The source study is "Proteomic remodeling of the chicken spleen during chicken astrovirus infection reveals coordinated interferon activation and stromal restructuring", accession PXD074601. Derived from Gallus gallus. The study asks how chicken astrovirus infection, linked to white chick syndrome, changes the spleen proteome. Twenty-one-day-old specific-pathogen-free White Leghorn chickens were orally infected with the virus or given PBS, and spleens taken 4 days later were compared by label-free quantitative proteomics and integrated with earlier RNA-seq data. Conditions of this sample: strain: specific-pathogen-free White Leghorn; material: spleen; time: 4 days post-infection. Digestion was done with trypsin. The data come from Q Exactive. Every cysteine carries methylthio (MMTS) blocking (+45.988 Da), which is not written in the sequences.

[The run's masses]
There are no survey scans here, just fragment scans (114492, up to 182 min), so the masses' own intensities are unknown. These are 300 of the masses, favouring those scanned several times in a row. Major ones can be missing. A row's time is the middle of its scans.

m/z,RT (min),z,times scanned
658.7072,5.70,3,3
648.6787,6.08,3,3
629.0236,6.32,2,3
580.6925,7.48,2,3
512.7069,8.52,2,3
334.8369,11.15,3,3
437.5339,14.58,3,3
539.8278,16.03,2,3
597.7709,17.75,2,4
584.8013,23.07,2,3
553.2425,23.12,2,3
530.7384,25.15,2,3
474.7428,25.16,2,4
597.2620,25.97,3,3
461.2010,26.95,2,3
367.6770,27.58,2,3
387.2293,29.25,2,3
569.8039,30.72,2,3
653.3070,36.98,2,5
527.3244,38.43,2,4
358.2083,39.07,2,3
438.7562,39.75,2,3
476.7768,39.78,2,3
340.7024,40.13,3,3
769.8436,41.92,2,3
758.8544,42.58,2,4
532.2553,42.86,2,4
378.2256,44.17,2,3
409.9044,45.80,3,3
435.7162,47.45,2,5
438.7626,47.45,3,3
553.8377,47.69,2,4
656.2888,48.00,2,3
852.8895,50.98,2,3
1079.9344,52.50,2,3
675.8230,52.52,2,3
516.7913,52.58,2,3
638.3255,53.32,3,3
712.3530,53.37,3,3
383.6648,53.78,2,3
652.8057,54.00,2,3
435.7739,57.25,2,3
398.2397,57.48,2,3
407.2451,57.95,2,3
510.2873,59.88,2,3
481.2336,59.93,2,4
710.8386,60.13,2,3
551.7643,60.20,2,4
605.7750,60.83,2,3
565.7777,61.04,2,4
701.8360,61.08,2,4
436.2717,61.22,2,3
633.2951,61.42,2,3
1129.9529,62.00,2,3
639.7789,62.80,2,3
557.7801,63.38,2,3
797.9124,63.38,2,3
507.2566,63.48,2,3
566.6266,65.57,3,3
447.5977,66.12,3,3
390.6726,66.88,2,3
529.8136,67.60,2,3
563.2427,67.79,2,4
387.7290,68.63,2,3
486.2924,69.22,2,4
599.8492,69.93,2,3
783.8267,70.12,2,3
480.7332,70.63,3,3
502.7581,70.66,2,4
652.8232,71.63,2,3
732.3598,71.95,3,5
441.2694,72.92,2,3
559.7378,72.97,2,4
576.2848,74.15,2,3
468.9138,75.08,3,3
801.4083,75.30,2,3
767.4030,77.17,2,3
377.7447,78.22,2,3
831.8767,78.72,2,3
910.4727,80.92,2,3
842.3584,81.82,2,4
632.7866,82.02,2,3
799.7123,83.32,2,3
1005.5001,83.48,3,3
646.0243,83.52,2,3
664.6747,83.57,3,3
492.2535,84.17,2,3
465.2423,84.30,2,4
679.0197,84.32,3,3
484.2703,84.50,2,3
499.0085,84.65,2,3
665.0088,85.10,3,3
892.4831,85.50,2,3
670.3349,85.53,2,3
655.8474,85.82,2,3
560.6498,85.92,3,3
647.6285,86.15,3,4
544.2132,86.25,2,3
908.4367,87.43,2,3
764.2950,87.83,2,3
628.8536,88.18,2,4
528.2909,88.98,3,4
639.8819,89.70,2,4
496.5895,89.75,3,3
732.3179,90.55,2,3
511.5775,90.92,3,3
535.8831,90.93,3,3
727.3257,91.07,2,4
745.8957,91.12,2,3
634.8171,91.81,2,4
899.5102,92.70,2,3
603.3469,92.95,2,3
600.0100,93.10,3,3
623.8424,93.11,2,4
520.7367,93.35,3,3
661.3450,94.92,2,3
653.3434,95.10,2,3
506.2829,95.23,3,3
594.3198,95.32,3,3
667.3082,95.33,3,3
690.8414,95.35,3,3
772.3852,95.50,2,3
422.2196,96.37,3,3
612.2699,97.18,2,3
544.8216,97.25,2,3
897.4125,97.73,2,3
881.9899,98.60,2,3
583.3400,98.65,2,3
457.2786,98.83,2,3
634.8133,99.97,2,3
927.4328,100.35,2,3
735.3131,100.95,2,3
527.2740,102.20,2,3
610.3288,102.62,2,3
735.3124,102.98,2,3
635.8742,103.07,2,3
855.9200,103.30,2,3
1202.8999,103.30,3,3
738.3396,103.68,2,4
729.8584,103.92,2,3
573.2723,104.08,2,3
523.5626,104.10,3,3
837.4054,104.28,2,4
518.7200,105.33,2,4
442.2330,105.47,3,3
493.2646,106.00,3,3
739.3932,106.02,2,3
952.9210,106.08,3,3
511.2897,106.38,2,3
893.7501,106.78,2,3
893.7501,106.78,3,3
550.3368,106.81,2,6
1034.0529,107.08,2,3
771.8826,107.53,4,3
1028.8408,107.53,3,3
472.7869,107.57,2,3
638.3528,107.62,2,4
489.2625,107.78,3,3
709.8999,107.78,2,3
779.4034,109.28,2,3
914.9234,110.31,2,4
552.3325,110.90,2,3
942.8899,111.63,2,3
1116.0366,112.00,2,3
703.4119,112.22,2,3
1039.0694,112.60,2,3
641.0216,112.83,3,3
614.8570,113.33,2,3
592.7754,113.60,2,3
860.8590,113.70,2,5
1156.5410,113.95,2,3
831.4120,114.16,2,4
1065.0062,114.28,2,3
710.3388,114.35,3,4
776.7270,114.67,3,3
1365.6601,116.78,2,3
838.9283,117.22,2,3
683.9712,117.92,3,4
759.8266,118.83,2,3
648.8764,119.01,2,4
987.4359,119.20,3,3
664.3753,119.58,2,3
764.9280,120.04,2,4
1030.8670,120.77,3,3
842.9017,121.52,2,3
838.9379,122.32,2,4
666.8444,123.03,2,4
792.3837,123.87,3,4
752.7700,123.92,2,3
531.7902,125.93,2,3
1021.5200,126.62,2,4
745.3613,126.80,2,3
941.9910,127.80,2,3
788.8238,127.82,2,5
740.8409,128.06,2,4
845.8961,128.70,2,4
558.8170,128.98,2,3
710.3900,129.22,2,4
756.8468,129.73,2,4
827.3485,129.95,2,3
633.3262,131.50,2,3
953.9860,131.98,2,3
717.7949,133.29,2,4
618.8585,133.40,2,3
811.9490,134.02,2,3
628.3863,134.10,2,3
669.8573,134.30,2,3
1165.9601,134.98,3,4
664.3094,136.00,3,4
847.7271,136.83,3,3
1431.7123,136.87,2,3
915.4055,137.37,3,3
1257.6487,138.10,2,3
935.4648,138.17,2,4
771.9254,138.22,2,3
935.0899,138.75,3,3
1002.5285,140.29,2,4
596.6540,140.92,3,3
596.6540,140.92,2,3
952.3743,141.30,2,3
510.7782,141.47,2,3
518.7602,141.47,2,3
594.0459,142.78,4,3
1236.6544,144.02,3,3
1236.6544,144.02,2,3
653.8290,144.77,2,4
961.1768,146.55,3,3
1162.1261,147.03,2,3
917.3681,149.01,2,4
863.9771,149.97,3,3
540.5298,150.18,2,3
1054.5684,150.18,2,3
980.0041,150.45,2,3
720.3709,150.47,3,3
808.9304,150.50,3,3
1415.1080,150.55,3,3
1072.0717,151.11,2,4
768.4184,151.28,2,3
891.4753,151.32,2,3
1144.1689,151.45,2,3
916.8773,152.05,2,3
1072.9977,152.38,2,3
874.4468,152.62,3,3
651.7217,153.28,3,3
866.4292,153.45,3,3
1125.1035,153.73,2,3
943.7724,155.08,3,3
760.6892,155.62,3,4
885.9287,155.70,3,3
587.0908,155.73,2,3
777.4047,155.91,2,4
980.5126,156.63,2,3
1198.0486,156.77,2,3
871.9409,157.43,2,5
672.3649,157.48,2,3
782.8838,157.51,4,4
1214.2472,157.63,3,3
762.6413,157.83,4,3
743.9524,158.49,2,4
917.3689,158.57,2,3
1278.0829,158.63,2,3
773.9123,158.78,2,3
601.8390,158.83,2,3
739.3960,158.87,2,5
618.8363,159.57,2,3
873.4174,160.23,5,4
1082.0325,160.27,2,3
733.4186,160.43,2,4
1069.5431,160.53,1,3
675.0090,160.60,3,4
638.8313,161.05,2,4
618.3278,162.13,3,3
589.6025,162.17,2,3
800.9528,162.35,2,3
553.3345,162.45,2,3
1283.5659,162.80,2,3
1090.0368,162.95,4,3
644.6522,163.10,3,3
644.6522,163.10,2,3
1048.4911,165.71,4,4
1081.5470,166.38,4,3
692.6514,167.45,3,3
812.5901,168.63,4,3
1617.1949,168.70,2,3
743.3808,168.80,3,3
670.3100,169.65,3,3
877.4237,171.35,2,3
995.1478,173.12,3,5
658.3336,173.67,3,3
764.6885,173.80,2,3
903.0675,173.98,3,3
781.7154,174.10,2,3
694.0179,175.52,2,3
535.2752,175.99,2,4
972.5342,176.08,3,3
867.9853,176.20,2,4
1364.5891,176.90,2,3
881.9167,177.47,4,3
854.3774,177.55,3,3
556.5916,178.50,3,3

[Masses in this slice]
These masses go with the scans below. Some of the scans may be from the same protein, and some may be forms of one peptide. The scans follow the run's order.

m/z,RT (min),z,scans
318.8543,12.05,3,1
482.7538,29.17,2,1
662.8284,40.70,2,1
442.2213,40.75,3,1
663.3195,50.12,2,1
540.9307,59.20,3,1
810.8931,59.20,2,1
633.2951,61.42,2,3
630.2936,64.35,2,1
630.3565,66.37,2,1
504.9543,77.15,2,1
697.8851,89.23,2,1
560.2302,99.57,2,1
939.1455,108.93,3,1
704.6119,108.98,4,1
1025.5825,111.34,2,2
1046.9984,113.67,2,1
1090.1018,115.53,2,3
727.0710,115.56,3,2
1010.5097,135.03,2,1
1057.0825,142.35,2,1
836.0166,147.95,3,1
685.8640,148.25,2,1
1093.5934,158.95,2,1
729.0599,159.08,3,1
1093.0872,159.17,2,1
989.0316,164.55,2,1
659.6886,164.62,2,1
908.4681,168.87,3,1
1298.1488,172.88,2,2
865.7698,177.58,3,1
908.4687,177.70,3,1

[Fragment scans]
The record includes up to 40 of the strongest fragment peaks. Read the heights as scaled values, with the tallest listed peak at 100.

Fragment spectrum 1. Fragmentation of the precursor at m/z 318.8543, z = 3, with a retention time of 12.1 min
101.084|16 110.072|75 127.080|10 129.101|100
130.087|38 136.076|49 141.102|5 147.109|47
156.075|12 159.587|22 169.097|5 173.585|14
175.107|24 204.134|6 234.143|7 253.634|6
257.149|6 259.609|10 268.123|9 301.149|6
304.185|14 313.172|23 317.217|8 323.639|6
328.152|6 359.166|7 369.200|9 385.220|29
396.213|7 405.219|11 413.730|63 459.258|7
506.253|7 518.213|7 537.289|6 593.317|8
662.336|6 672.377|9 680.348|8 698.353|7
Best candidate: KGPGRPAGSK (firm)
Protein: High mobility group protein B2 (HMGB2, F1NPU8)
Annotation: [(129.101, "y1-18"), (130.087, "y1-17"), (169.097, "b2-17"), (234.143, "y2"), (257.149, "y8(3+)"), (385.220, "y8(2+)"), (396.213, "b9-17(2+)"), (405.219, "y9-17(2+)"), (413.730, "y9(2+)"), (459.258, "y5"), (672.377, "y7")]

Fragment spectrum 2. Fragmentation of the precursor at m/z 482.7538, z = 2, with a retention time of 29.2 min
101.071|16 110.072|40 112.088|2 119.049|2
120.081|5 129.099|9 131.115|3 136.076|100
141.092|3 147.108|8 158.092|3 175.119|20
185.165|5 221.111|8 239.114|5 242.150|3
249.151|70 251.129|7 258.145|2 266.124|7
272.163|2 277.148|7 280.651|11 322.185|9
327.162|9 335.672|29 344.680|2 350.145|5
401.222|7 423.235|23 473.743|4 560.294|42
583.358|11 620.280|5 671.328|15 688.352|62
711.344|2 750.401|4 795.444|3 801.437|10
Best candidate: YIQHTFR (firm)
Protein: Rho GDP-dissociation inhibitor 1 (ARHGDIA, F1P3P3)
Annotation: [(101.071, "immonium Q"), (110.072, "immonium H"), (112.088, "immonium R-17"), (120.081, "immonium F"), (136.076, "immonium Y"), (158.092, "y1-17"), (175.119, "y1"), (239.114, "internal-HT"), (242.150, "internal-IQ"), (266.124, "internal-QH"), (280.651, "y4(2+)"), (322.185, "y2"), (335.672, "y5-18(2+)"), (344.680, "y5(2+)"), (401.222, "y6(2+)"), (423.235, "y3"), (560.294, "y4"), (671.328, "y5-17"), (688.352, "y5"), (801.437, "y6")]

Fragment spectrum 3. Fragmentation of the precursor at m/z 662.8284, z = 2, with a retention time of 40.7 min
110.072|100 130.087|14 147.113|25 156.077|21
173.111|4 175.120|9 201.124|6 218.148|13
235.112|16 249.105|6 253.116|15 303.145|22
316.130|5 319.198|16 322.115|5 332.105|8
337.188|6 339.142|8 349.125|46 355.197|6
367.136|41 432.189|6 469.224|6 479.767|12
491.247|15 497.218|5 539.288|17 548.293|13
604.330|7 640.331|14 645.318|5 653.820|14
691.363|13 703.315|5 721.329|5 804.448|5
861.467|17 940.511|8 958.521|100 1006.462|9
Best candidate: NDHPGLSIGDTAK (firm)
Protein: High mobility group protein B2 (HMGB2, F1NPU8)
Annotation: [(110.072, "immonium H"), (130.087, "y1-17"), (147.113, "y1"), (201.124, "y2-17"), (218.148, "y2"), (319.198, "y3"), (339.142, "a3"), (349.125, "b3-18"), (355.197, "internal-PGLS"), (367.136, "b3"), (479.767, "y10(2+)"), (491.247, "y5"), (539.288, "y11-18(2+)"), (548.293, "y11(2+)"), (604.330, "y6"), (653.820, "parent-18(2+)"), (691.363, "y7"), (703.315, "b7-18"), (721.329, "b7"), (804.448, "y8"), (861.467, "y9"), (940.511, "y10-18"), (958.521, "y10"), (1006.462, "b10")]

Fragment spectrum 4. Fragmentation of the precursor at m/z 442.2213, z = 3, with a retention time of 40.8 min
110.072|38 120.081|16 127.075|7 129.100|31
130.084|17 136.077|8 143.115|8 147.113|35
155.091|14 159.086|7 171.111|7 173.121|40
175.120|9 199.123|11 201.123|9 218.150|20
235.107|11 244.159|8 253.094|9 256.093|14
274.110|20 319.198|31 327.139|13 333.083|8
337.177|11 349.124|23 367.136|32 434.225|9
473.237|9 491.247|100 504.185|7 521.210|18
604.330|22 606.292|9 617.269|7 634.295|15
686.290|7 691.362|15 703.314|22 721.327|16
Same neutral mass as scan 3, at another charge and at about the same time. The peaks in common include scan 3's b3, b7, y1, y2, y3, y5, y6 and y7.
Best candidate: NDHPGLSIGDTAK (firm)
Protein: High mobility group protein B2 (HMGB2, F1NPU8)
Annotation: [(110.072, "immonium H"), (130.084, "y1-17"), (147.113, "y1"), (171.111, "internal-GL"), (201.123, "y2-17"), (218.150, "y2"), (253.094, "internal-DH"), (319.198, "y3"), (337.177, "y7-18(2+)"), (349.124, "b3-18"), (367.136, "b3"), (434.225, "y4"), (473.237, "y5-18"), (491.247, "y5"), (504.185, "b5-17"), (521.210, "b5"), (604.330, "y6"), (617.269, "b6-17"), (634.295, "b6"), (691.362, "y7"), (703.314, "b7-18"), (721.327, "b7")]

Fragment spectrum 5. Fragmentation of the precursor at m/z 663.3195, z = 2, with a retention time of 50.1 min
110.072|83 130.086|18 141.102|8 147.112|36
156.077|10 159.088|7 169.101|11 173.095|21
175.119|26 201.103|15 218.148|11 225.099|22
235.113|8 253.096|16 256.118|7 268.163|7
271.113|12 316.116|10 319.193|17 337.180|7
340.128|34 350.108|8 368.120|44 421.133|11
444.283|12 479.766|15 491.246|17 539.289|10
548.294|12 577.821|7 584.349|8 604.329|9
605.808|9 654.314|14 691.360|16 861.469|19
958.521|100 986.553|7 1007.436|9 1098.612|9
Relative to scan 3, the neutral mass is about 0.98 Da heavier. Shared peaks include that scan's y3, y5, y6, y7, y9, y10, y10(2+) and y11(2+). Shifted by that mass: that scan's b3 to 368.120, b10 to 1007.436.
Best candidate: N[Deamidated]DHPGLSIGDTAK (firm)
Protein: High mobility group protein B2 (HMGB2, F1NPU8)
Annotation: [(110.072, "immonium H"), (130.086, "y1-17"), (147.112, "y1"), (218.148, "y2"), (268.163, "internal-PGL"), (319.193, "y3"), (337.180, "y7-18(2+)"), (340.128, "a3"), (350.108, "b3-18"), (368.120, "b3"), (479.766, "y10(2+)"), (491.246, "y5"), (539.289, "y11-18(2+)"), (548.294, "y11(2+)"), (604.329, "y6"), (605.808, "y12(2+)"), (654.314, "parent-18(2+)"), (691.360, "y7"), (861.469, "y9"), (958.521, "y10"), (1007.436, "b10")]

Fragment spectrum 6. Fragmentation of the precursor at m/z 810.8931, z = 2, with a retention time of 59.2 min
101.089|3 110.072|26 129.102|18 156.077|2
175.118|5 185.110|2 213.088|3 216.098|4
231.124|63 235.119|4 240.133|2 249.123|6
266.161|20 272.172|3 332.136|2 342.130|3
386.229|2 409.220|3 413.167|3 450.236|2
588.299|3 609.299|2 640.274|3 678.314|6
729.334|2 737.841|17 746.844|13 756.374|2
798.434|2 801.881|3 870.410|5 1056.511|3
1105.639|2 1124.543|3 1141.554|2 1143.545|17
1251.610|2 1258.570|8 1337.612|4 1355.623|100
Best candidate: KHPDSSVNFAEFSR (firm)
Protein: High mobility group protein B2 (HMGB2, F1NPU8)
Annotation: [(110.072, "immonium H"), (175.118, "y1"), (213.088, "internal-PD"), (235.119, "internal-HP"), (266.161, "b2"), (409.220, "y3"), (609.299, "y5"), (678.314, "y12(2+)"), (737.841, "y13-18(2+)"), (746.844, "y13(2+)"), (756.374, "y6"), (801.881, "parent-18(2+)"), (870.410, "y7"), (1056.511, "y9"), (1143.545, "y10"), (1258.570, "y11"), (1337.612, "y12-18"), (1355.623, "y12")]

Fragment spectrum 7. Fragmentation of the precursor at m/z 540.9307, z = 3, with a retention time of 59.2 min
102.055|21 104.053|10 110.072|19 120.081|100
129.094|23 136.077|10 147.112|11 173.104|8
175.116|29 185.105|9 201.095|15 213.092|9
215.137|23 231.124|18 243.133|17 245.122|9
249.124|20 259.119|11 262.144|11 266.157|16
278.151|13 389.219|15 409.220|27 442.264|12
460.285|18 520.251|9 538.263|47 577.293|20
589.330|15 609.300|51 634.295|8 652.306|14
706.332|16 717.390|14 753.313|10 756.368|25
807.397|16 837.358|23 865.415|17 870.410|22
The same neutral mass as scan 6, at another charge and at about the same time. Recurring here: that scan's y3, y5, y6 and y7.
Best candidate: KHPDSSVNFAEFSR (firm)
Protein: High mobility group protein B2 (HMGB2, F1NPU8)
Annotation: [(102.055, "immonium E"), (110.072, "immonium H"), (120.081, "immonium F"), (173.104, "b3-18(2+)"), (245.122, "y2-17"), (409.220, "y3"), (520.251, "y4-18"), (538.263, "y4"), (609.300, "y5"), (634.295, "b6-18"), (652.306, "b6"), (756.368, "y6"), (865.415, "b8"), (870.410, "y7")]

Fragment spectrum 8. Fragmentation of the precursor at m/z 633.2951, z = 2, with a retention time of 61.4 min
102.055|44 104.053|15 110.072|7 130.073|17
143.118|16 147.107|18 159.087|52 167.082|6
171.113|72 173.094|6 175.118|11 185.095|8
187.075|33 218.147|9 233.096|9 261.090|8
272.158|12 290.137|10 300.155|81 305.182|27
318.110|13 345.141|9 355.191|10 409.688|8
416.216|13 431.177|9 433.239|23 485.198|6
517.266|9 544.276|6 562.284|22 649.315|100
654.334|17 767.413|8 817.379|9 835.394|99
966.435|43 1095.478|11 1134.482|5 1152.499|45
Best candidate: LGEMWSEQSAK (firm)
Protein: High mobility group protein B2 (HMGB2, F1NPU8)
Annotation: [(102.055, "immonium E"), (104.053, "immonium M"), (143.118, "a2"), (171.113, "b2"), (218.147, "y2"), (233.096, "internal-EM-28"), (261.090, "internal-EM"), (272.158, "a3"), (300.155, "b3"), (305.182, "y3"), (318.110, "internal-GEM"), (345.141, "internal-SEQ"), (409.688, "y7-17(2+)"), (416.216, "y4-17"), (433.239, "y4"), (544.276, "y5-18"), (562.284, "y5"), (649.315, "y6"), (817.379, "y7-18"), (835.394, "y7"), (966.435, "y8"), (1095.478, "y9"), (1134.482, "y10-18"), (1152.499, "y10")]

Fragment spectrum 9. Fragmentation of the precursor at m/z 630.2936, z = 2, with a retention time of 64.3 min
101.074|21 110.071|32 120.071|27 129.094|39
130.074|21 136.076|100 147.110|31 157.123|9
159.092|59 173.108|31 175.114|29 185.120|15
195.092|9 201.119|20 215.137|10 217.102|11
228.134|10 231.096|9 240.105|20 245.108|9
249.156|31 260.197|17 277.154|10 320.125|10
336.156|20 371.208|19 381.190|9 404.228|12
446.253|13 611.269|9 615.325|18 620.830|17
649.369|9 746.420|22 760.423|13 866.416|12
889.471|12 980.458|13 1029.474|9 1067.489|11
Best candidate: TEYMVGSYGPR (tentative)
Protein: Rho GDP-dissociation inhibitor 1 (ARHGDIA, F1P3P3), if the peptide is right
Annotation: [(136.076, "immonium Y"), (231.096, "b2"), (866.416, "y8"), (1029.474, "y9")]

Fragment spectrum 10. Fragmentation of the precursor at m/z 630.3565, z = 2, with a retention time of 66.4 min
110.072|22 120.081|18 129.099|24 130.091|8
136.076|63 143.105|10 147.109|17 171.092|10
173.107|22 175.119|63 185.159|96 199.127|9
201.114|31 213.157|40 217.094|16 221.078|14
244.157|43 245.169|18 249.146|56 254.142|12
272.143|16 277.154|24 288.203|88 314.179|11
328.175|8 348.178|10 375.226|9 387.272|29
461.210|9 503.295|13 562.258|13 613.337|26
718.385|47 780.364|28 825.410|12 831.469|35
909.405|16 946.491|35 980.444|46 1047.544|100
Best candidate: LVTDLSQQSLR (good)
Protein: Protein phosphatase 1 regulatory subunit 7 (PPP1R7, A0A8V0ZUQ4)
Annotation: [(175.119, "y1"), (213.157, "b2"), (288.203, "y2"), (503.295, "y4"), (613.337, "y5-18"), (718.385, "y6"), (831.469, "y7"), (946.491, "y8"), (1047.544, "y9")]

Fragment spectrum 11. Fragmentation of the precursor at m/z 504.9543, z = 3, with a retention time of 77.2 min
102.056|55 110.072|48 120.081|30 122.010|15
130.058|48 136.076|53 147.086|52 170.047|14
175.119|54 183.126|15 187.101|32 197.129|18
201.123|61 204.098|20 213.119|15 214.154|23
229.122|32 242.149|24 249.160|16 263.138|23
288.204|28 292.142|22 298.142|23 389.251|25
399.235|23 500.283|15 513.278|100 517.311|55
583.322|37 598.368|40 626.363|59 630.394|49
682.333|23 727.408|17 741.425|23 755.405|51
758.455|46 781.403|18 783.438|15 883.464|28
Best candidate: RIENLEQLQTLR (firm)
Protein: Protein phosphatase 1 regulatory subunit 7 (PPP1R7, A0A8V0ZUQ4)
Annotation: [(102.056, "immonium E"), (175.119, "y1"), (214.154, "internal-QL-28"), (242.149, "internal-QL"), (288.204, "y2"), (389.251, "y3"), (399.235, "b3"), (500.283, "y4-17"), (513.278, "b4"), (517.311, "y4"), (598.368, "a5"), (626.363, "b5"), (630.394, "y5"), (727.408, "a6"), (741.425, "y6-17"), (755.405, "b6"), (758.455, "y6"), (883.464, "b7")]

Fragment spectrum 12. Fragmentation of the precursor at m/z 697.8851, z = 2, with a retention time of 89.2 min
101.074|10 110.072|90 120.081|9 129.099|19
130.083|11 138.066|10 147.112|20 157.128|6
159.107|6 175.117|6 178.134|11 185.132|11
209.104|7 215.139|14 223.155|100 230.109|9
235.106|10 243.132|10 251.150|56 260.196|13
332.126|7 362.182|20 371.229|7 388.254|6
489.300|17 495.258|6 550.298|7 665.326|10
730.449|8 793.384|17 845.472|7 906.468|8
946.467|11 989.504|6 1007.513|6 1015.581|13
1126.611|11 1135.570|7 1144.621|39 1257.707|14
Best candidate: HIEGLDQLTQLK (firm)
Protein: Protein phosphatase 1 regulatory subunit 7 (PPP1R7, A0A8V0ZUQ4)
Annotation: [(110.072, "immonium H"), (147.112, "y1"), (215.139, "internal-LT"), (223.155, "a2"), (243.132, "internal-IE"), (251.150, "b2"), (260.196, "y2"), (362.182, "b3-18"), (371.229, "y3-17"), (388.254, "y3"), (489.300, "y4"), (495.258, "b9-18(2+)"), (550.298, "b5"), (665.326, "b6"), (730.449, "y6"), (793.384, "b7"), (845.472, "y7"), (906.468, "b8"), (989.504, "b9-18"), (1007.513, "b9"), (1015.581, "y9"), (1126.611, "y10-18"), (1135.570, "b10"), (1144.621, "y10"), (1257.707, "y11")]

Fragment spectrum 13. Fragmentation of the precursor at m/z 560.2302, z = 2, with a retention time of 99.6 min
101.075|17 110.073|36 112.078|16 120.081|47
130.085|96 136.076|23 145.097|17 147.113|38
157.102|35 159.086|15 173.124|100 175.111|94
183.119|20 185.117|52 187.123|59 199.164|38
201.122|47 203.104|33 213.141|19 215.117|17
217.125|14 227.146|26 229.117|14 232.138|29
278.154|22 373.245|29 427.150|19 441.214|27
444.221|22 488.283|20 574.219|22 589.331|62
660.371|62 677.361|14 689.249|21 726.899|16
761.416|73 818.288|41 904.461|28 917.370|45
Best candidate: TTVEDFCMK (firm)
Protein: Developmentally-regulated GTP-binding protein 1 (DRG1, F1NX13)
Annotation: [(120.081, "immonium F"), (130.085, "y1-17"), (147.113, "y1"), (203.104, "b2"), (278.154, "y2"), (427.150, "y3"), (574.219, "y4"), (689.249, "y5"), (818.288, "y6")]

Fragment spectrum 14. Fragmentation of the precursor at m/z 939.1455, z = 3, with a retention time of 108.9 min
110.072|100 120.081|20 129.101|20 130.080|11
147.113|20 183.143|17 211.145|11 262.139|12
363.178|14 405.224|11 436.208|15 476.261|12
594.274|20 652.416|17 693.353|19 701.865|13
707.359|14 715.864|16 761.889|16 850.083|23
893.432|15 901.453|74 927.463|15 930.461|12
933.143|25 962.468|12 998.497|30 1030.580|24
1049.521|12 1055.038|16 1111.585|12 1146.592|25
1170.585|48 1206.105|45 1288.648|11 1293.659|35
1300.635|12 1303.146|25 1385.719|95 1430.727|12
Best candidate: LPGHAGSVNELAFHPEEPIILSASSDK (firm)
Protein: U5 small nuclear ribonucleoprotein 40 kDa protein (RCJMB04_8n22, Q5ZKW7)
Annotation: [(110.072, "immonium H"), (120.081, "immonium F"), (129.101, "y1-18"), (147.113, "y1"), (211.145, "b2"), (262.139, "y2"), (363.178, "internal-PGHA"), (405.224, "b4"), (436.208, "y4"), (476.261, "b5"), (594.274, "y6"), (693.353, "y13(2+)"), (707.359, "y7"), (715.864, "b14(2+)"), (761.889, "y14(2+)"), (893.432, "b17(2+)"), (901.453, "y26(3+)"), (933.143, "parent-18(3+)"), (962.468, "b10"), (998.497, "b19(2+)"), (1030.580, "y10"), (1055.038, "b20(2+)"), (1111.585, "b21(2+)"), (1146.592, "b12"), (1170.585, "y22(2+)"), (1206.105, "y23(2+)"), (1288.648, "y12"), (1293.659, "b13"), (1303.146, "y25(2+)"), (1385.719, "y13"), (1430.727, "b14")]

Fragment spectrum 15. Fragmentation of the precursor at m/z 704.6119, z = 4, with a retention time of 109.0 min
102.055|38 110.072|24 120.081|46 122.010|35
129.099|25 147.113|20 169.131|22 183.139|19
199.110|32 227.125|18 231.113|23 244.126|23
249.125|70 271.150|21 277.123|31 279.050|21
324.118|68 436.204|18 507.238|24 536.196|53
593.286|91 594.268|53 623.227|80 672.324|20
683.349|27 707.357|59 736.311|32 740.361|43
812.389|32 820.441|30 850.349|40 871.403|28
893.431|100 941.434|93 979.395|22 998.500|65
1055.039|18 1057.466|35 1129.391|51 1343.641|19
Same neutral mass as scan 14, in a different charge state and at about the same time. The peaks in common include that scan's b17(2+), b19(2+), b20(2+), y1, y4, y6 and y7.
Best candidate: LPGHAGSVNELAFHPEEPIILSASSDK (good)
Protein: U5 small nuclear ribonucleoprotein 40 kDa protein (RCJMB04_8n22, Q5ZKW7)
Annotation: [(102.055, "immonium E"), (110.072, "immonium H"), (120.081, "immonium F"), (147.113, "y1"), (436.204, "y4"), (507.238, "y5"), (594.268, "y6"), (707.357, "y7"), (820.441, "y8"), (893.431, "b17(2+)"), (998.500, "b19(2+)"), (1055.039, "b20(2+)")]

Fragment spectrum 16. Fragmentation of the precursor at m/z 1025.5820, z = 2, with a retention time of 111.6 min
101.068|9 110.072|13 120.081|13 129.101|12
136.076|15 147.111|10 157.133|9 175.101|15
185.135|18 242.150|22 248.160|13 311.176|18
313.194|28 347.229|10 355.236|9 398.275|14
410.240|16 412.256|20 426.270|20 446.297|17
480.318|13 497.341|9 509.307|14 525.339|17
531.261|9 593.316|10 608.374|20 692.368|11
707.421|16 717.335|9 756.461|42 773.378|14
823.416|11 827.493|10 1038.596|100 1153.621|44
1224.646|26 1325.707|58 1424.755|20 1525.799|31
Best candidate: ALLGAVTVTADPNAPNVVVTK (firm)
Protein: Rho GDP-dissociation inhibitor 1 (ARHGDIA, F1P3P3)
Annotation: [(129.101, "y1-18"), (147.111, "y1"), (157.133, "a2"), (242.150, "internal-LGA"), (248.160, "y2"), (347.229, "y3"), (355.236, "b4"), (398.275, "a5"), (410.240, "internal-PNVV"), (412.256, "internal-NVVV"), (426.270, "b5"), (446.297, "y4"), (497.341, "a6"), (509.307, "internal-PNVVV"), (525.339, "b6"), (608.374, "b7-18"), (756.461, "y7"), (827.493, "y8"), (1038.596, "y10"), (1153.621, "y11"), (1224.646, "y12"), (1325.707, "y13"), (1424.755, "y14"), (1525.799, "y15")]

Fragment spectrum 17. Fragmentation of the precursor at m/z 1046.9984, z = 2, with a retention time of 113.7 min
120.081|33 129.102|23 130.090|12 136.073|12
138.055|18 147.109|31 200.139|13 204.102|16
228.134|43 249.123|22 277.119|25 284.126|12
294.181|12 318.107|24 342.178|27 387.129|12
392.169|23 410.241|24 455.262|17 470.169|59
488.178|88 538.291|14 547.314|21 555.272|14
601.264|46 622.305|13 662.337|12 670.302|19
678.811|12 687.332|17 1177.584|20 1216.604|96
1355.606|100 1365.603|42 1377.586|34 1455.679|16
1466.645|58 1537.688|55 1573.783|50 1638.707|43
Best candidate: GGINLTATCPQSELDAETVK (good)
Protein: Developmentally-regulated GTP-binding protein 1 (DRG1, F1NX13)
Annotation: [(129.102, "y1-18"), (200.139, "a3"), (228.134, "b3"), (342.178, "b4"), (455.262, "b5"), (538.291, "b6-18"), (547.314, "y5"), (662.337, "y6"), (670.302, "internal-PQSELD"), (1216.604, "y11"), (1365.603, "y12"), (1466.645, "y13"), (1537.688, "y14")]

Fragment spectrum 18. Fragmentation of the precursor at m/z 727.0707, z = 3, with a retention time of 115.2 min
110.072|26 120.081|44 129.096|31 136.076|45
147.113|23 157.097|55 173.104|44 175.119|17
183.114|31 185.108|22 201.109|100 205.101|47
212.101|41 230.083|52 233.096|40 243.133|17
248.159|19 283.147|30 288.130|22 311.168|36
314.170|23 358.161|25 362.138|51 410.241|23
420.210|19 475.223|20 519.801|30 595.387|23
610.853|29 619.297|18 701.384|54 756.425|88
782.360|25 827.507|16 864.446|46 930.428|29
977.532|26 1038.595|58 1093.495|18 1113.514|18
Relative to scan 16, this peptide measures about 129.04 Da heavier. The peaks in common include that scan's y1, y2, y8 and y10.
Best candidate: EALLGAVTVTADPNAPNVVVTK (tentative)
Protein: Rho GDP-dissociation inhibitor 1 (ARHGDIA, F1P3P3), if the peptide is right
Annotation: [(147.113, "y1"), (248.159, "y2"), (314.170, "b3"), (519.801, "y10(2+)"), (827.507, "y8"), (1038.595, "y10")]

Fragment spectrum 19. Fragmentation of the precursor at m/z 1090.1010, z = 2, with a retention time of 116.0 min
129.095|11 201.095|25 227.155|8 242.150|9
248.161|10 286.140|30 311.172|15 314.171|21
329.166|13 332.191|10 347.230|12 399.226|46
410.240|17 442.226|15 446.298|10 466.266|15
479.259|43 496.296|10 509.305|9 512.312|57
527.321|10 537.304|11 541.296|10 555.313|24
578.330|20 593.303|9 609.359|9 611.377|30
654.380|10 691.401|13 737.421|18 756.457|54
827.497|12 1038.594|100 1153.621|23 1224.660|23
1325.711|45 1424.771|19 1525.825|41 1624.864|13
Compared with scan 16, the neutral mass is about 129.04 Da heavier. Recurring here: scan 16's y7, y8, y10, y11, y12, y13, y14 and y15. Shifted by that mass: scan 16's b5 to 555.313 (b6 here), b6 to 654.380 (b7 here).
Best candidate: EALLGAVTVTADPNAPNVVVTK (firm)
Protein: Rho GDP-dissociation inhibitor 1 (ARHGDIA, F1P3P3)
Annotation: [(242.150, "internal-LGA"), (248.161, "y2"), (311.172, "internal-PNV"), (314.171, "b3"), (347.230, "y3"), (410.240, "internal-PNVV"), (446.298, "y4"), (466.266, "b5-18"), (509.305, "internal-PNVVV"), (527.321, "a6"), (537.304, "b6-18"), (555.313, "b6"), (593.303, "internal-PNAPNV"), (654.380, "b7"), (737.421, "b8-18"), (756.457, "y7"), (827.497, "y8"), (1038.594, "y10"), (1153.621, "y11"), (1224.660, "y12"), (1325.711, "y13"), (1424.771, "y14"), (1525.825, "y15")]

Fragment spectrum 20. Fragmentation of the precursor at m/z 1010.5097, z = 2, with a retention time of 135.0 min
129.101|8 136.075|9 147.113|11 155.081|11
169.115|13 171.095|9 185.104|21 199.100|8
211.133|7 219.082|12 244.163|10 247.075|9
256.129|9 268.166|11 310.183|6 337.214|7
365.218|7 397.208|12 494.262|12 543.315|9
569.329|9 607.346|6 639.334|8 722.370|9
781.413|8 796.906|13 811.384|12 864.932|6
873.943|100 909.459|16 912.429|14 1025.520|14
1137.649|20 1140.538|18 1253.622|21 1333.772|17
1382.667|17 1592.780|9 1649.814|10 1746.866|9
Best candidate: TTAPGPLELDLTGDLESYK (firm)
Protein: Rho GDP-dissociation inhibitor 1 (ARHGDIA, F1P3P3)
Annotation: [(129.101, "y1-18"), (136.075, "immonium Y"), (147.113, "y1"), (155.081, "internal-PG"), (256.129, "b3-18"), (268.166, "internal-GPL"), (365.218, "internal-PGPL"), (397.208, "y3"), (494.262, "internal-PGPLE"), (607.346, "internal-PGPLEL"), (639.334, "y5"), (796.906, "y14(2+)"), (811.384, "y7"), (864.932, "y16-18(2+)"), (873.943, "y16(2+)"), (909.459, "y17(2+)"), (912.429, "y8"), (1025.520, "y9"), (1140.538, "y10"), (1253.622, "y11"), (1382.667, "y12"), (1649.814, "y15"), (1746.866, "y16")]

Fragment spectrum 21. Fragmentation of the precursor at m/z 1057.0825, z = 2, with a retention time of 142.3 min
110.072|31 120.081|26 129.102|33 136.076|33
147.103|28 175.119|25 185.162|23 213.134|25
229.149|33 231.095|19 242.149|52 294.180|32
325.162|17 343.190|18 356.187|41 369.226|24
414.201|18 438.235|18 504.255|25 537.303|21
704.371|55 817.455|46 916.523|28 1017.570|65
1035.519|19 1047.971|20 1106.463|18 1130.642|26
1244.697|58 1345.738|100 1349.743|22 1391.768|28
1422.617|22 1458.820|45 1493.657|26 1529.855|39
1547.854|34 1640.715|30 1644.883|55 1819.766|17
Best candidate: LQNLDALTNLTVLSIQSNR (firm)
Protein: Protein phosphatase 1 regulatory subunit 7 (PPP1R7, A0A8V0ZUQ4)
Annotation: [(175.119, "y1"), (242.149, "b2"), (356.187, "b3"), (504.255, "y4"), (704.371, "y6"), (817.455, "y7"), (916.523, "y8"), (1017.570, "y9"), (1130.642, "y10"), (1244.697, "y11"), (1345.738, "y12"), (1391.768, "b13-18"), (1458.820, "y13"), (1529.855, "y14"), (1644.883, "y15")]

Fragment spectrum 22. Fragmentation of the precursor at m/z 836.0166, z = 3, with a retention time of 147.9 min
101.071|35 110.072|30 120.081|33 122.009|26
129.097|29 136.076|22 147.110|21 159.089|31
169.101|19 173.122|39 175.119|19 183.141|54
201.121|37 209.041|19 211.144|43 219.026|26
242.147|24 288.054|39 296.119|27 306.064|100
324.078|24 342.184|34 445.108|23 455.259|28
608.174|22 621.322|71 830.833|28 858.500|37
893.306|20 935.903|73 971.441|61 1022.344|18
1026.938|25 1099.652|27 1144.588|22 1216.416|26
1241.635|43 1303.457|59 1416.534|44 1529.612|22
Best candidate: CSSLQAPIMLLSGHEGEVYCCK (firm)
Protein: U5 small nuclear ribonucleoprotein 40 kDa protein (RCJMB04_8n22, Q5ZKW7)
Annotation: [(101.071, "immonium Q"), (110.072, "immonium H"), (122.009, "a1"), (136.076, "immonium Y"), (209.041, "a2"), (219.026, "b2-18"), (342.184, "internal-PIM"), (445.108, "y3"), (608.174, "y4"), (830.833, "y14(2+)"), (893.306, "y7"), (935.903, "y16(2+)"), (971.441, "y17(2+)"), (1022.344, "y8"), (1026.938, "y18-17(2+)"), (1216.416, "y10"), (1303.457, "y11"), (1416.534, "y12"), (1529.612, "y13")]

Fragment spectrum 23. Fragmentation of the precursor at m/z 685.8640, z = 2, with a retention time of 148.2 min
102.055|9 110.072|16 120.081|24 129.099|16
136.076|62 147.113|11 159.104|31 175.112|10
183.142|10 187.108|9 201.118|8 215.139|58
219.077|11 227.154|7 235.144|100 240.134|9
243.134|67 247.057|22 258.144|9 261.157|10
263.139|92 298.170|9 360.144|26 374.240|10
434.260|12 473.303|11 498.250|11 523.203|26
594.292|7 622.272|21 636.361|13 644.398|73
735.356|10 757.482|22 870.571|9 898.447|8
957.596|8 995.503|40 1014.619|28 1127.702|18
Best candidate: VYIPCIYVLNK (firm)
Protein: Developmentally-regulated GTP-binding protein 1 (DRG1, F1NX13)
Annotation: [(136.076, "immonium Y"), (147.113, "y1"), (235.144, "a2"), (247.057, "internal-PC"), (261.157, "y2"), (263.139, "b2"), (374.240, "y3"), (473.303, "y4"), (498.250, "y8(2+)"), (523.203, "internal-YIPC"), (622.272, "b5"), (636.361, "y5"), (735.356, "b6"), (898.447, "y7"), (995.503, "y8")]
Probable co-eluting peptide: LELGSLLPLSLSK/2 at m/z 685.42, with b2 243.134, y4 434.260, y6 644.398, y7 757.482, y9 957.596, y10 1014.619, y11 1127.702

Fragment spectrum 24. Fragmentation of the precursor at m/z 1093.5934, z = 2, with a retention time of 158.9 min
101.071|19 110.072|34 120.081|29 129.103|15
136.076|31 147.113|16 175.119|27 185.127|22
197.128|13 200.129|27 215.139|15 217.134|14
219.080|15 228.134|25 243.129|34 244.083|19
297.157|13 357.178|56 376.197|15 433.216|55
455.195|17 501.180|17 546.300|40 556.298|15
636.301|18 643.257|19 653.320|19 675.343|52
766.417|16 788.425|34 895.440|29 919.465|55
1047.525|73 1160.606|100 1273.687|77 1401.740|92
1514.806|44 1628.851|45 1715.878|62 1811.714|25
Best candidate: IENLSNLQLLQMLELGSNR as its M+1 isotope (firm)
Protein: Protein phosphatase 1 regulatory subunit 7 (PPP1R7, A0A8V0ZUQ4)
Annotation: [(101.071, "immonium Q"), (175.119, "y1"), (215.139, "a2"), (228.134, "internal-NL"), (357.178, "b3"), (376.197, "y3"), (433.216, "y4"), (546.300, "y5"), (653.320, "b6-18"), (675.343, "y6"), (766.417, "b7-18"), (788.425, "y7"), (895.440, "b8-17"), (919.465, "y8"), (1047.525, "y9"), (1160.606, "y10"), (1273.687, "y11"), (1401.740, "y12")]

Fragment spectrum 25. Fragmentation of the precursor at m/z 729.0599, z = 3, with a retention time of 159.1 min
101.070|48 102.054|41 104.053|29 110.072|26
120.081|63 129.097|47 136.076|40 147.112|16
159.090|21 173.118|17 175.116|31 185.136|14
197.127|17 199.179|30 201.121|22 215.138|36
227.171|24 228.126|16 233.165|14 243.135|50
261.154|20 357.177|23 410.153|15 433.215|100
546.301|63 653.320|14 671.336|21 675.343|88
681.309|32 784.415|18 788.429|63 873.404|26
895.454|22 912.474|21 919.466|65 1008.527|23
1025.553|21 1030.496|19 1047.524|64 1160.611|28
Best candidate: IENLSNLQLLQMLELGSNR (firm)
Protein: Protein phosphatase 1 regulatory subunit 7 (PPP1R7, A0A8V0ZUQ4)
Annotation: [(101.070, "immonium Q"), (102.054, "immonium E"), (104.053, "immonium M"), (175.116, "y1"), (215.138, "a2"), (243.135, "b2"), (357.177, "b3"), (433.215, "y4"), (546.301, "y5"), (653.320, "b6-18"), (671.336, "b6"), (675.343, "y6"), (784.415, "b7"), (788.429, "y7"), (895.454, "b8-17"), (912.474, "b8"), (919.466, "y8"), (1008.527, "b9-17"), (1025.553, "b9"), (1030.496, "y9-17"), (1047.524, "y9"), (1160.611, "y10")]

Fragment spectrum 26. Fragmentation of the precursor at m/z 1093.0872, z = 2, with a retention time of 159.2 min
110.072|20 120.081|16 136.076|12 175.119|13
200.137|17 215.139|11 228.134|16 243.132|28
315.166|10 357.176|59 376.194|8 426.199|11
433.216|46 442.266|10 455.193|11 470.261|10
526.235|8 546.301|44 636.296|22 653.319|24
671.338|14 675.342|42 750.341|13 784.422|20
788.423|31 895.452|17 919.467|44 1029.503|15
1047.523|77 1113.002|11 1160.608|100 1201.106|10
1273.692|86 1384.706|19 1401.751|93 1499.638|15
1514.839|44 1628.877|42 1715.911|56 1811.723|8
The same neutral mass as scan 25, at another charge and at about the same time. The peaks in common include scan 25's y1, y4, y5, y6, y7, y8, y9 and y10.
Best candidate: IENLSNLQLLQMLELGSNR (firm)
Protein: Protein phosphatase 1 regulatory subunit 7 (PPP1R7, A0A8V0ZUQ4)
Annotation: [(175.119, "y1"), (200.137, "internal-NL-28"), (215.139, "a2"), (228.134, "internal-NL"), (243.132, "b2"), (315.166, "internal-NLS"), (357.176, "b3"), (376.194, "y3"), (433.216, "y4"), (442.266, "a4"), (470.261, "b4"), (546.301, "y5"), (653.319, "b6-18"), (671.338, "b6"), (675.342, "y6"), (784.422, "b7"), (788.423, "y7"), (895.452, "b8-17"), (919.467, "y8"), (1047.523, "y9"), (1160.608, "y10"), (1273.692, "y11"), (1401.751, "y12"), (1514.839, "y13"), (1628.877, "y14"), (1715.911, "y15")]

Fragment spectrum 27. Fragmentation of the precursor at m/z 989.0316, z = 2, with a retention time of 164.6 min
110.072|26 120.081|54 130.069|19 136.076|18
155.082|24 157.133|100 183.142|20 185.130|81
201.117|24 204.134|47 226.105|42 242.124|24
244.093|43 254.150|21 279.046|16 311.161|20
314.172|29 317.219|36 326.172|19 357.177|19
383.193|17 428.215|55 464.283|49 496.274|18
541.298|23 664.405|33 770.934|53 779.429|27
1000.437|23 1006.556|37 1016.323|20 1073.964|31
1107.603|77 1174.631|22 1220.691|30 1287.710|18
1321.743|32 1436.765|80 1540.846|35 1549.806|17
Best candidate: AIENIDTLTNLDSLFLGK (firm)
Protein: Protein phosphatase 1 regulatory subunit 7 (PPP1R7, A0A8V0ZUQ4)
Annotation: [(120.081, "immonium F"), (157.133, "a2"), (185.130, "b2"), (204.134, "y2"), (244.093, "internal-EN"), (314.172, "b3"), (317.219, "y3"), (357.177, "internal-IEN"), (428.215, "b4"), (464.283, "y4"), (541.298, "b5"), (664.405, "y6"), (779.429, "y7"), (1006.556, "y9"), (1107.603, "y10"), (1220.691, "y11"), (1321.743, "y12"), (1436.765, "y13")]

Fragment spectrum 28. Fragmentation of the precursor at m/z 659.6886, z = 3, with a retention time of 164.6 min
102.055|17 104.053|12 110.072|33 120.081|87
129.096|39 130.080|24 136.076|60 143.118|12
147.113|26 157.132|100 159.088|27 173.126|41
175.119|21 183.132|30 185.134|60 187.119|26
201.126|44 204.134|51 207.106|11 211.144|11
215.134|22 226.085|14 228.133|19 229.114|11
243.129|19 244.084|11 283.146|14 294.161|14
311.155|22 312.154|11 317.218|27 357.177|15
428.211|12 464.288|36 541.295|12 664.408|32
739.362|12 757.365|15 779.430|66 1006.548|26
Same neutral mass as scan 27, in a different charge state and at about the same time. The peaks in common include scan 27's b4, b5, y2, y3, y4, y6, y7 and y9.
Best candidate: AIENIDTLTNLDSLFLGK (firm)
Protein: Protein phosphatase 1 regulatory subunit 7 (PPP1R7, A0A8V0ZUQ4)
Annotation: [(102.055, "immonium E"), (120.081, "immonium F"), (147.113, "y1"), (157.132, "a2"), (204.134, "y2"), (228.133, "internal-NI"), (317.218, "y3"), (357.177, "internal-IEN"), (428.211, "b4"), (464.288, "y4"), (541.295, "b5"), (664.408, "y6"), (739.362, "b7-18"), (757.365, "b7"), (779.430, "y7"), (1006.548, "y9")]

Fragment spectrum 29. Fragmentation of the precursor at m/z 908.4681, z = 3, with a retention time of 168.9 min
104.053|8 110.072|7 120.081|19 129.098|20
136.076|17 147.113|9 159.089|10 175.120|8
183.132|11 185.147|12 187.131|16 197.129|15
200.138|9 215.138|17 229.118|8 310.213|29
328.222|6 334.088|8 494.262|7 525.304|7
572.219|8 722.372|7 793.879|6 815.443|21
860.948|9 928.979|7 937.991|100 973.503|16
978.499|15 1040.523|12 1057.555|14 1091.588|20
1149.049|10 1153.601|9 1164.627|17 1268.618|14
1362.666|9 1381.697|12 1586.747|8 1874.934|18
Best candidate: LTLVCTTAPGPLELDLTGDLESYKK (firm)
Protein: Rho GDP-dissociation inhibitor 1 (ARHGDIA, F1P3P3)
Annotation: [(136.076, "immonium Y"), (147.113, "y1"), (197.129, "b2-18"), (215.138, "b2"), (229.118, "internal-LD"), (310.213, "b3-18"), (328.222, "b3"), (494.262, "internal-PGPLE"), (525.304, "y4"), (860.948, "y15(2+)"), (928.979, "y17-18(2+)"), (937.991, "y17(2+)"), (973.503, "y18(2+)"), (1040.523, "y9"), (1149.049, "y21(2+)"), (1153.601, "y10"), (1268.618, "y11"), (1381.697, "y12")]

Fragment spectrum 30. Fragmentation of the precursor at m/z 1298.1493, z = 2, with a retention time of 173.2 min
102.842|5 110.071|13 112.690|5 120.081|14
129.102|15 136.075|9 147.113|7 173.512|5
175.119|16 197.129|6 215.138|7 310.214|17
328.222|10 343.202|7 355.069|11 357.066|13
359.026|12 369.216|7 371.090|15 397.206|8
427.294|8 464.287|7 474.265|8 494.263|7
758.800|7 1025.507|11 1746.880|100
Compared with scan 29, the neutral mass is about 128.10 Da lighter. The peaks in common include scan 29's b2, b3 and y1. Moved by the same mass: that scan's y4 to 397.206 (y3 here), y10 to 1025.507 (y9 here).
Best candidate: LTLVCTTAPGPLELDLTGDLESYK (good)
Protein: Rho GDP-dissociation inhibitor 1 (ARHGDIA, F1P3P3)
Annotation: [(129.102, "y1-18"), (136.075, "immonium Y"), (147.113, "y1"), (197.129, "b2-18"), (215.138, "b2"), (310.214, "b3-18"), (328.222, "b3"), (397.206, "y3"), (427.294, "b4"), (494.263, "internal-PGPLE"), (1025.507, "y9"), (1746.880, "y16")]

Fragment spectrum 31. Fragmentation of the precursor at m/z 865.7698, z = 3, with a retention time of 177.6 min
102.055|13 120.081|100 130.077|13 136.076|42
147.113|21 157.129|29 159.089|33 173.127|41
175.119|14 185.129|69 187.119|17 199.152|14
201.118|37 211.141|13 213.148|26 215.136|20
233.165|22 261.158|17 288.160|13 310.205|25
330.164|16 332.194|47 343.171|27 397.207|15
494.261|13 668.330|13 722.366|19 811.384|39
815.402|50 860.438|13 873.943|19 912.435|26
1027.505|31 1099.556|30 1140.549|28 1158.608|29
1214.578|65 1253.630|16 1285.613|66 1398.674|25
Same neutral mass as scan 30, in a different charge state, but 4 min later. Shared peaks include scan 30's b2, y1 and y3.
Best candidate: LTLVCTTAPGPLELDLTGDLESYK (good)
Protein: Rho GDP-dissociation inhibitor 1 (ARHGDIA, F1P3P3)
Annotation: [(102.055, "immonium E"), (136.076, "immonium Y"), (147.113, "y1"), (215.136, "b2"), (397.207, "y3"), (811.384, "y7"), (873.943, "y16(2+)"), (912.435, "y8"), (1140.549, "y10"), (1253.630, "y11")]
Probable co-eluting peptide: AIFLADGNIFTTGFSR/2 at m/z 865.45, with y1 175.119, b2 185.129, y7 815.402, y10 1099.556, y11 1214.578, y12 1285.613

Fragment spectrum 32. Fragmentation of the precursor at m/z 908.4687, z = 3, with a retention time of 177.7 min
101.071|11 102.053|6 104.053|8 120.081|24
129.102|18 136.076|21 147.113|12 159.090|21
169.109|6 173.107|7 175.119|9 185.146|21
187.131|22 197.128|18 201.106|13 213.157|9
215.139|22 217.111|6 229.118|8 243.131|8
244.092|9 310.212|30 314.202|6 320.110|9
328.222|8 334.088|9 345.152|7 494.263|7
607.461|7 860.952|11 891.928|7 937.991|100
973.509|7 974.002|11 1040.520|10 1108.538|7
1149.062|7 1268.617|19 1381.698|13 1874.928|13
The same precursor as scan 29, but 9 min later. Recurring here: that scan's y1, y9, y11, y12, y15(2+), y17(2+), y18(2+) and y21(2+).
Best candidate: LTLVCTTAPGPLELDLTGDLESYKK (good)
Protein: Rho GDP-dissociation inhibitor 1 (ARHGDIA, F1P3P3)
Annotation: [(129.102, "y1-18"), (136.076, "immonium Y"), (147.113, "y1"), (197.128, "b2-18"), (213.157, "internal-LV"), (215.139, "b2"), (229.118, "internal-LD"), (310.212, "b3-18"), (328.222, "b3"), (494.263, "internal-PGPLE"), (860.952, "y15(2+)"), (937.991, "y17(2+)"), (973.509, "y18(2+)"), (974.002, "y18(2+) 13C"), (1040.520, "y9"), (1149.062, "y21(2+)"), (1268.617, "y11"), (1381.698, "y12")]

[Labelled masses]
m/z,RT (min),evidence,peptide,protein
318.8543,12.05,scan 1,KGPGRPAGSK,HMGB2
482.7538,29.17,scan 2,YIQHTFR,ARHGDIA
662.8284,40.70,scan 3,NDHPGLSIGDTAK,HMGB2
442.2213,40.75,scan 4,NDHPGLSIGDTAK,HMGB2
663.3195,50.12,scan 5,N[Deamidated]DHPGLSIGDTAK,HMGB2
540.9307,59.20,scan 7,KHPDSSVNFAEFSR,HMGB2
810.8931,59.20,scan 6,KHPDSSVNFAEFSR,HMGB2
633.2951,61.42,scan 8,LGEMWSEQSAK,HMGB2
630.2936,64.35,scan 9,TEYMVGSYGPR (uncertain),"ARHGDIA, if the peptide is right"
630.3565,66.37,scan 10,LVTDLSQQSLR,PPP1R7
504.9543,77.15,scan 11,RIENLEQLQTLR,PPP1R7
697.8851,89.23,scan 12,HIEGLDQLTQLK,PPP1R7
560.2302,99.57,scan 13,TTVEDFCMK,DRG1
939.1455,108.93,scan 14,LPGHAGSVNELAFHPEEPIILSASSDK,U5 small nuclear ribonucleoprotein 40 kDa protein (Q5ZKW7)
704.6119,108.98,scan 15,LPGHAGSVNELAFHPEEPIILSASSDK,U5 small nuclear ribonucleoprotein 40 kDa protein (Q5ZKW7)
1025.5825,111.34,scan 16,ALLGAVTVTADPNAPNVVVTK,ARHGDIA
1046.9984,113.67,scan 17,GGINLTATCPQSELDAETVK,DRG1
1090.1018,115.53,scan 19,EALLGAVTVTADPNAPNVVVTK,ARHGDIA
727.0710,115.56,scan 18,EALLGAVTVTADPNAPNVVVTK (uncertain),"ARHGDIA, if the peptide is right"
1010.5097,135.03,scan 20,TTAPGPLELDLTGDLESYK,ARHGDIA
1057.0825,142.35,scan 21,LQNLDALTNLTVLSIQSNR,PPP1R7
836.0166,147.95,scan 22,CSSLQAPIMLLSGHEGEVYCCK,U5 small nuclear ribonucleoprotein 40 kDa protein (Q5ZKW7)
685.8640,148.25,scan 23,VYIPCIYVLNK,DRG1
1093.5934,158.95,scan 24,IENLSNLQLLQMLELGSNR as its M+1 isotope,PPP1R7
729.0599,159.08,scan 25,IENLSNLQLLQMLELGSNR,PPP1R7
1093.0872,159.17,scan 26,IENLSNLQLLQMLELGSNR,PPP1R7
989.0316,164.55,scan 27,AIENIDTLTNLDSLFLGK,PPP1R7
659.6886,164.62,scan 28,AIENIDTLTNLDSLFLGK,PPP1R7
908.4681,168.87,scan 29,LTLVCTTAPGPLELDLTGDLESYKK,ARHGDIA
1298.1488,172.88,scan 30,LTLVCTTAPGPLELDLTGDLESYK,ARHGDIA
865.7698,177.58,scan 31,LTLVCTTAPGPLELDLTGDLESYK,ARHGDIA
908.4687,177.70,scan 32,LTLVCTTAPGPLELDLTGDLESYKK,ARHGDIA

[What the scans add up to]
- Scans 1, 3, 4, 5, 6, 7 and 8: 4 peptides of High mobility group protein B2 (HMGB2, F1NPU8). These scans cover residues 30-43, 115-127, 129-139 and 173-182 of its 207 residues.
- Scans 2, 16, 19, 20, 29, 30, 31 and 32: 6 peptides of Rho GDP-dissociation inhibitor 1 (ARHGDIA, F1P3P3). These scans cover residues 53-99 and 128-134 of its 204 residues. Scans 9 and 18 may belong here too.
- Scans 10, 11, 12, 21, 24, 25, 26, 27 and 28: 6 peptides of Protein phosphatase 1 regulatory subunit 7 (PPP1R7, A0A8V0ZUQ4). These scans cover residues 35-45, 101-112, 145-156, 168-186, 189-206 and 212-230 of its 355 residues.
- Scans 13, 17 and 23: 3 peptides of Developmentally-regulated GTP-binding protein 1 (DRG1, F1NX13). These scans cover residues 187-206, 239-249 and 316-324 of its 367 residues.
- Scans 14, 15 and 22: 2 peptides of U5 small nuclear ribonucleoprotein 40 kDa protein (RCJMB04_8n22, Q5ZKW7). These scans cover residues 83-104 and 354-380 of its 388 residues.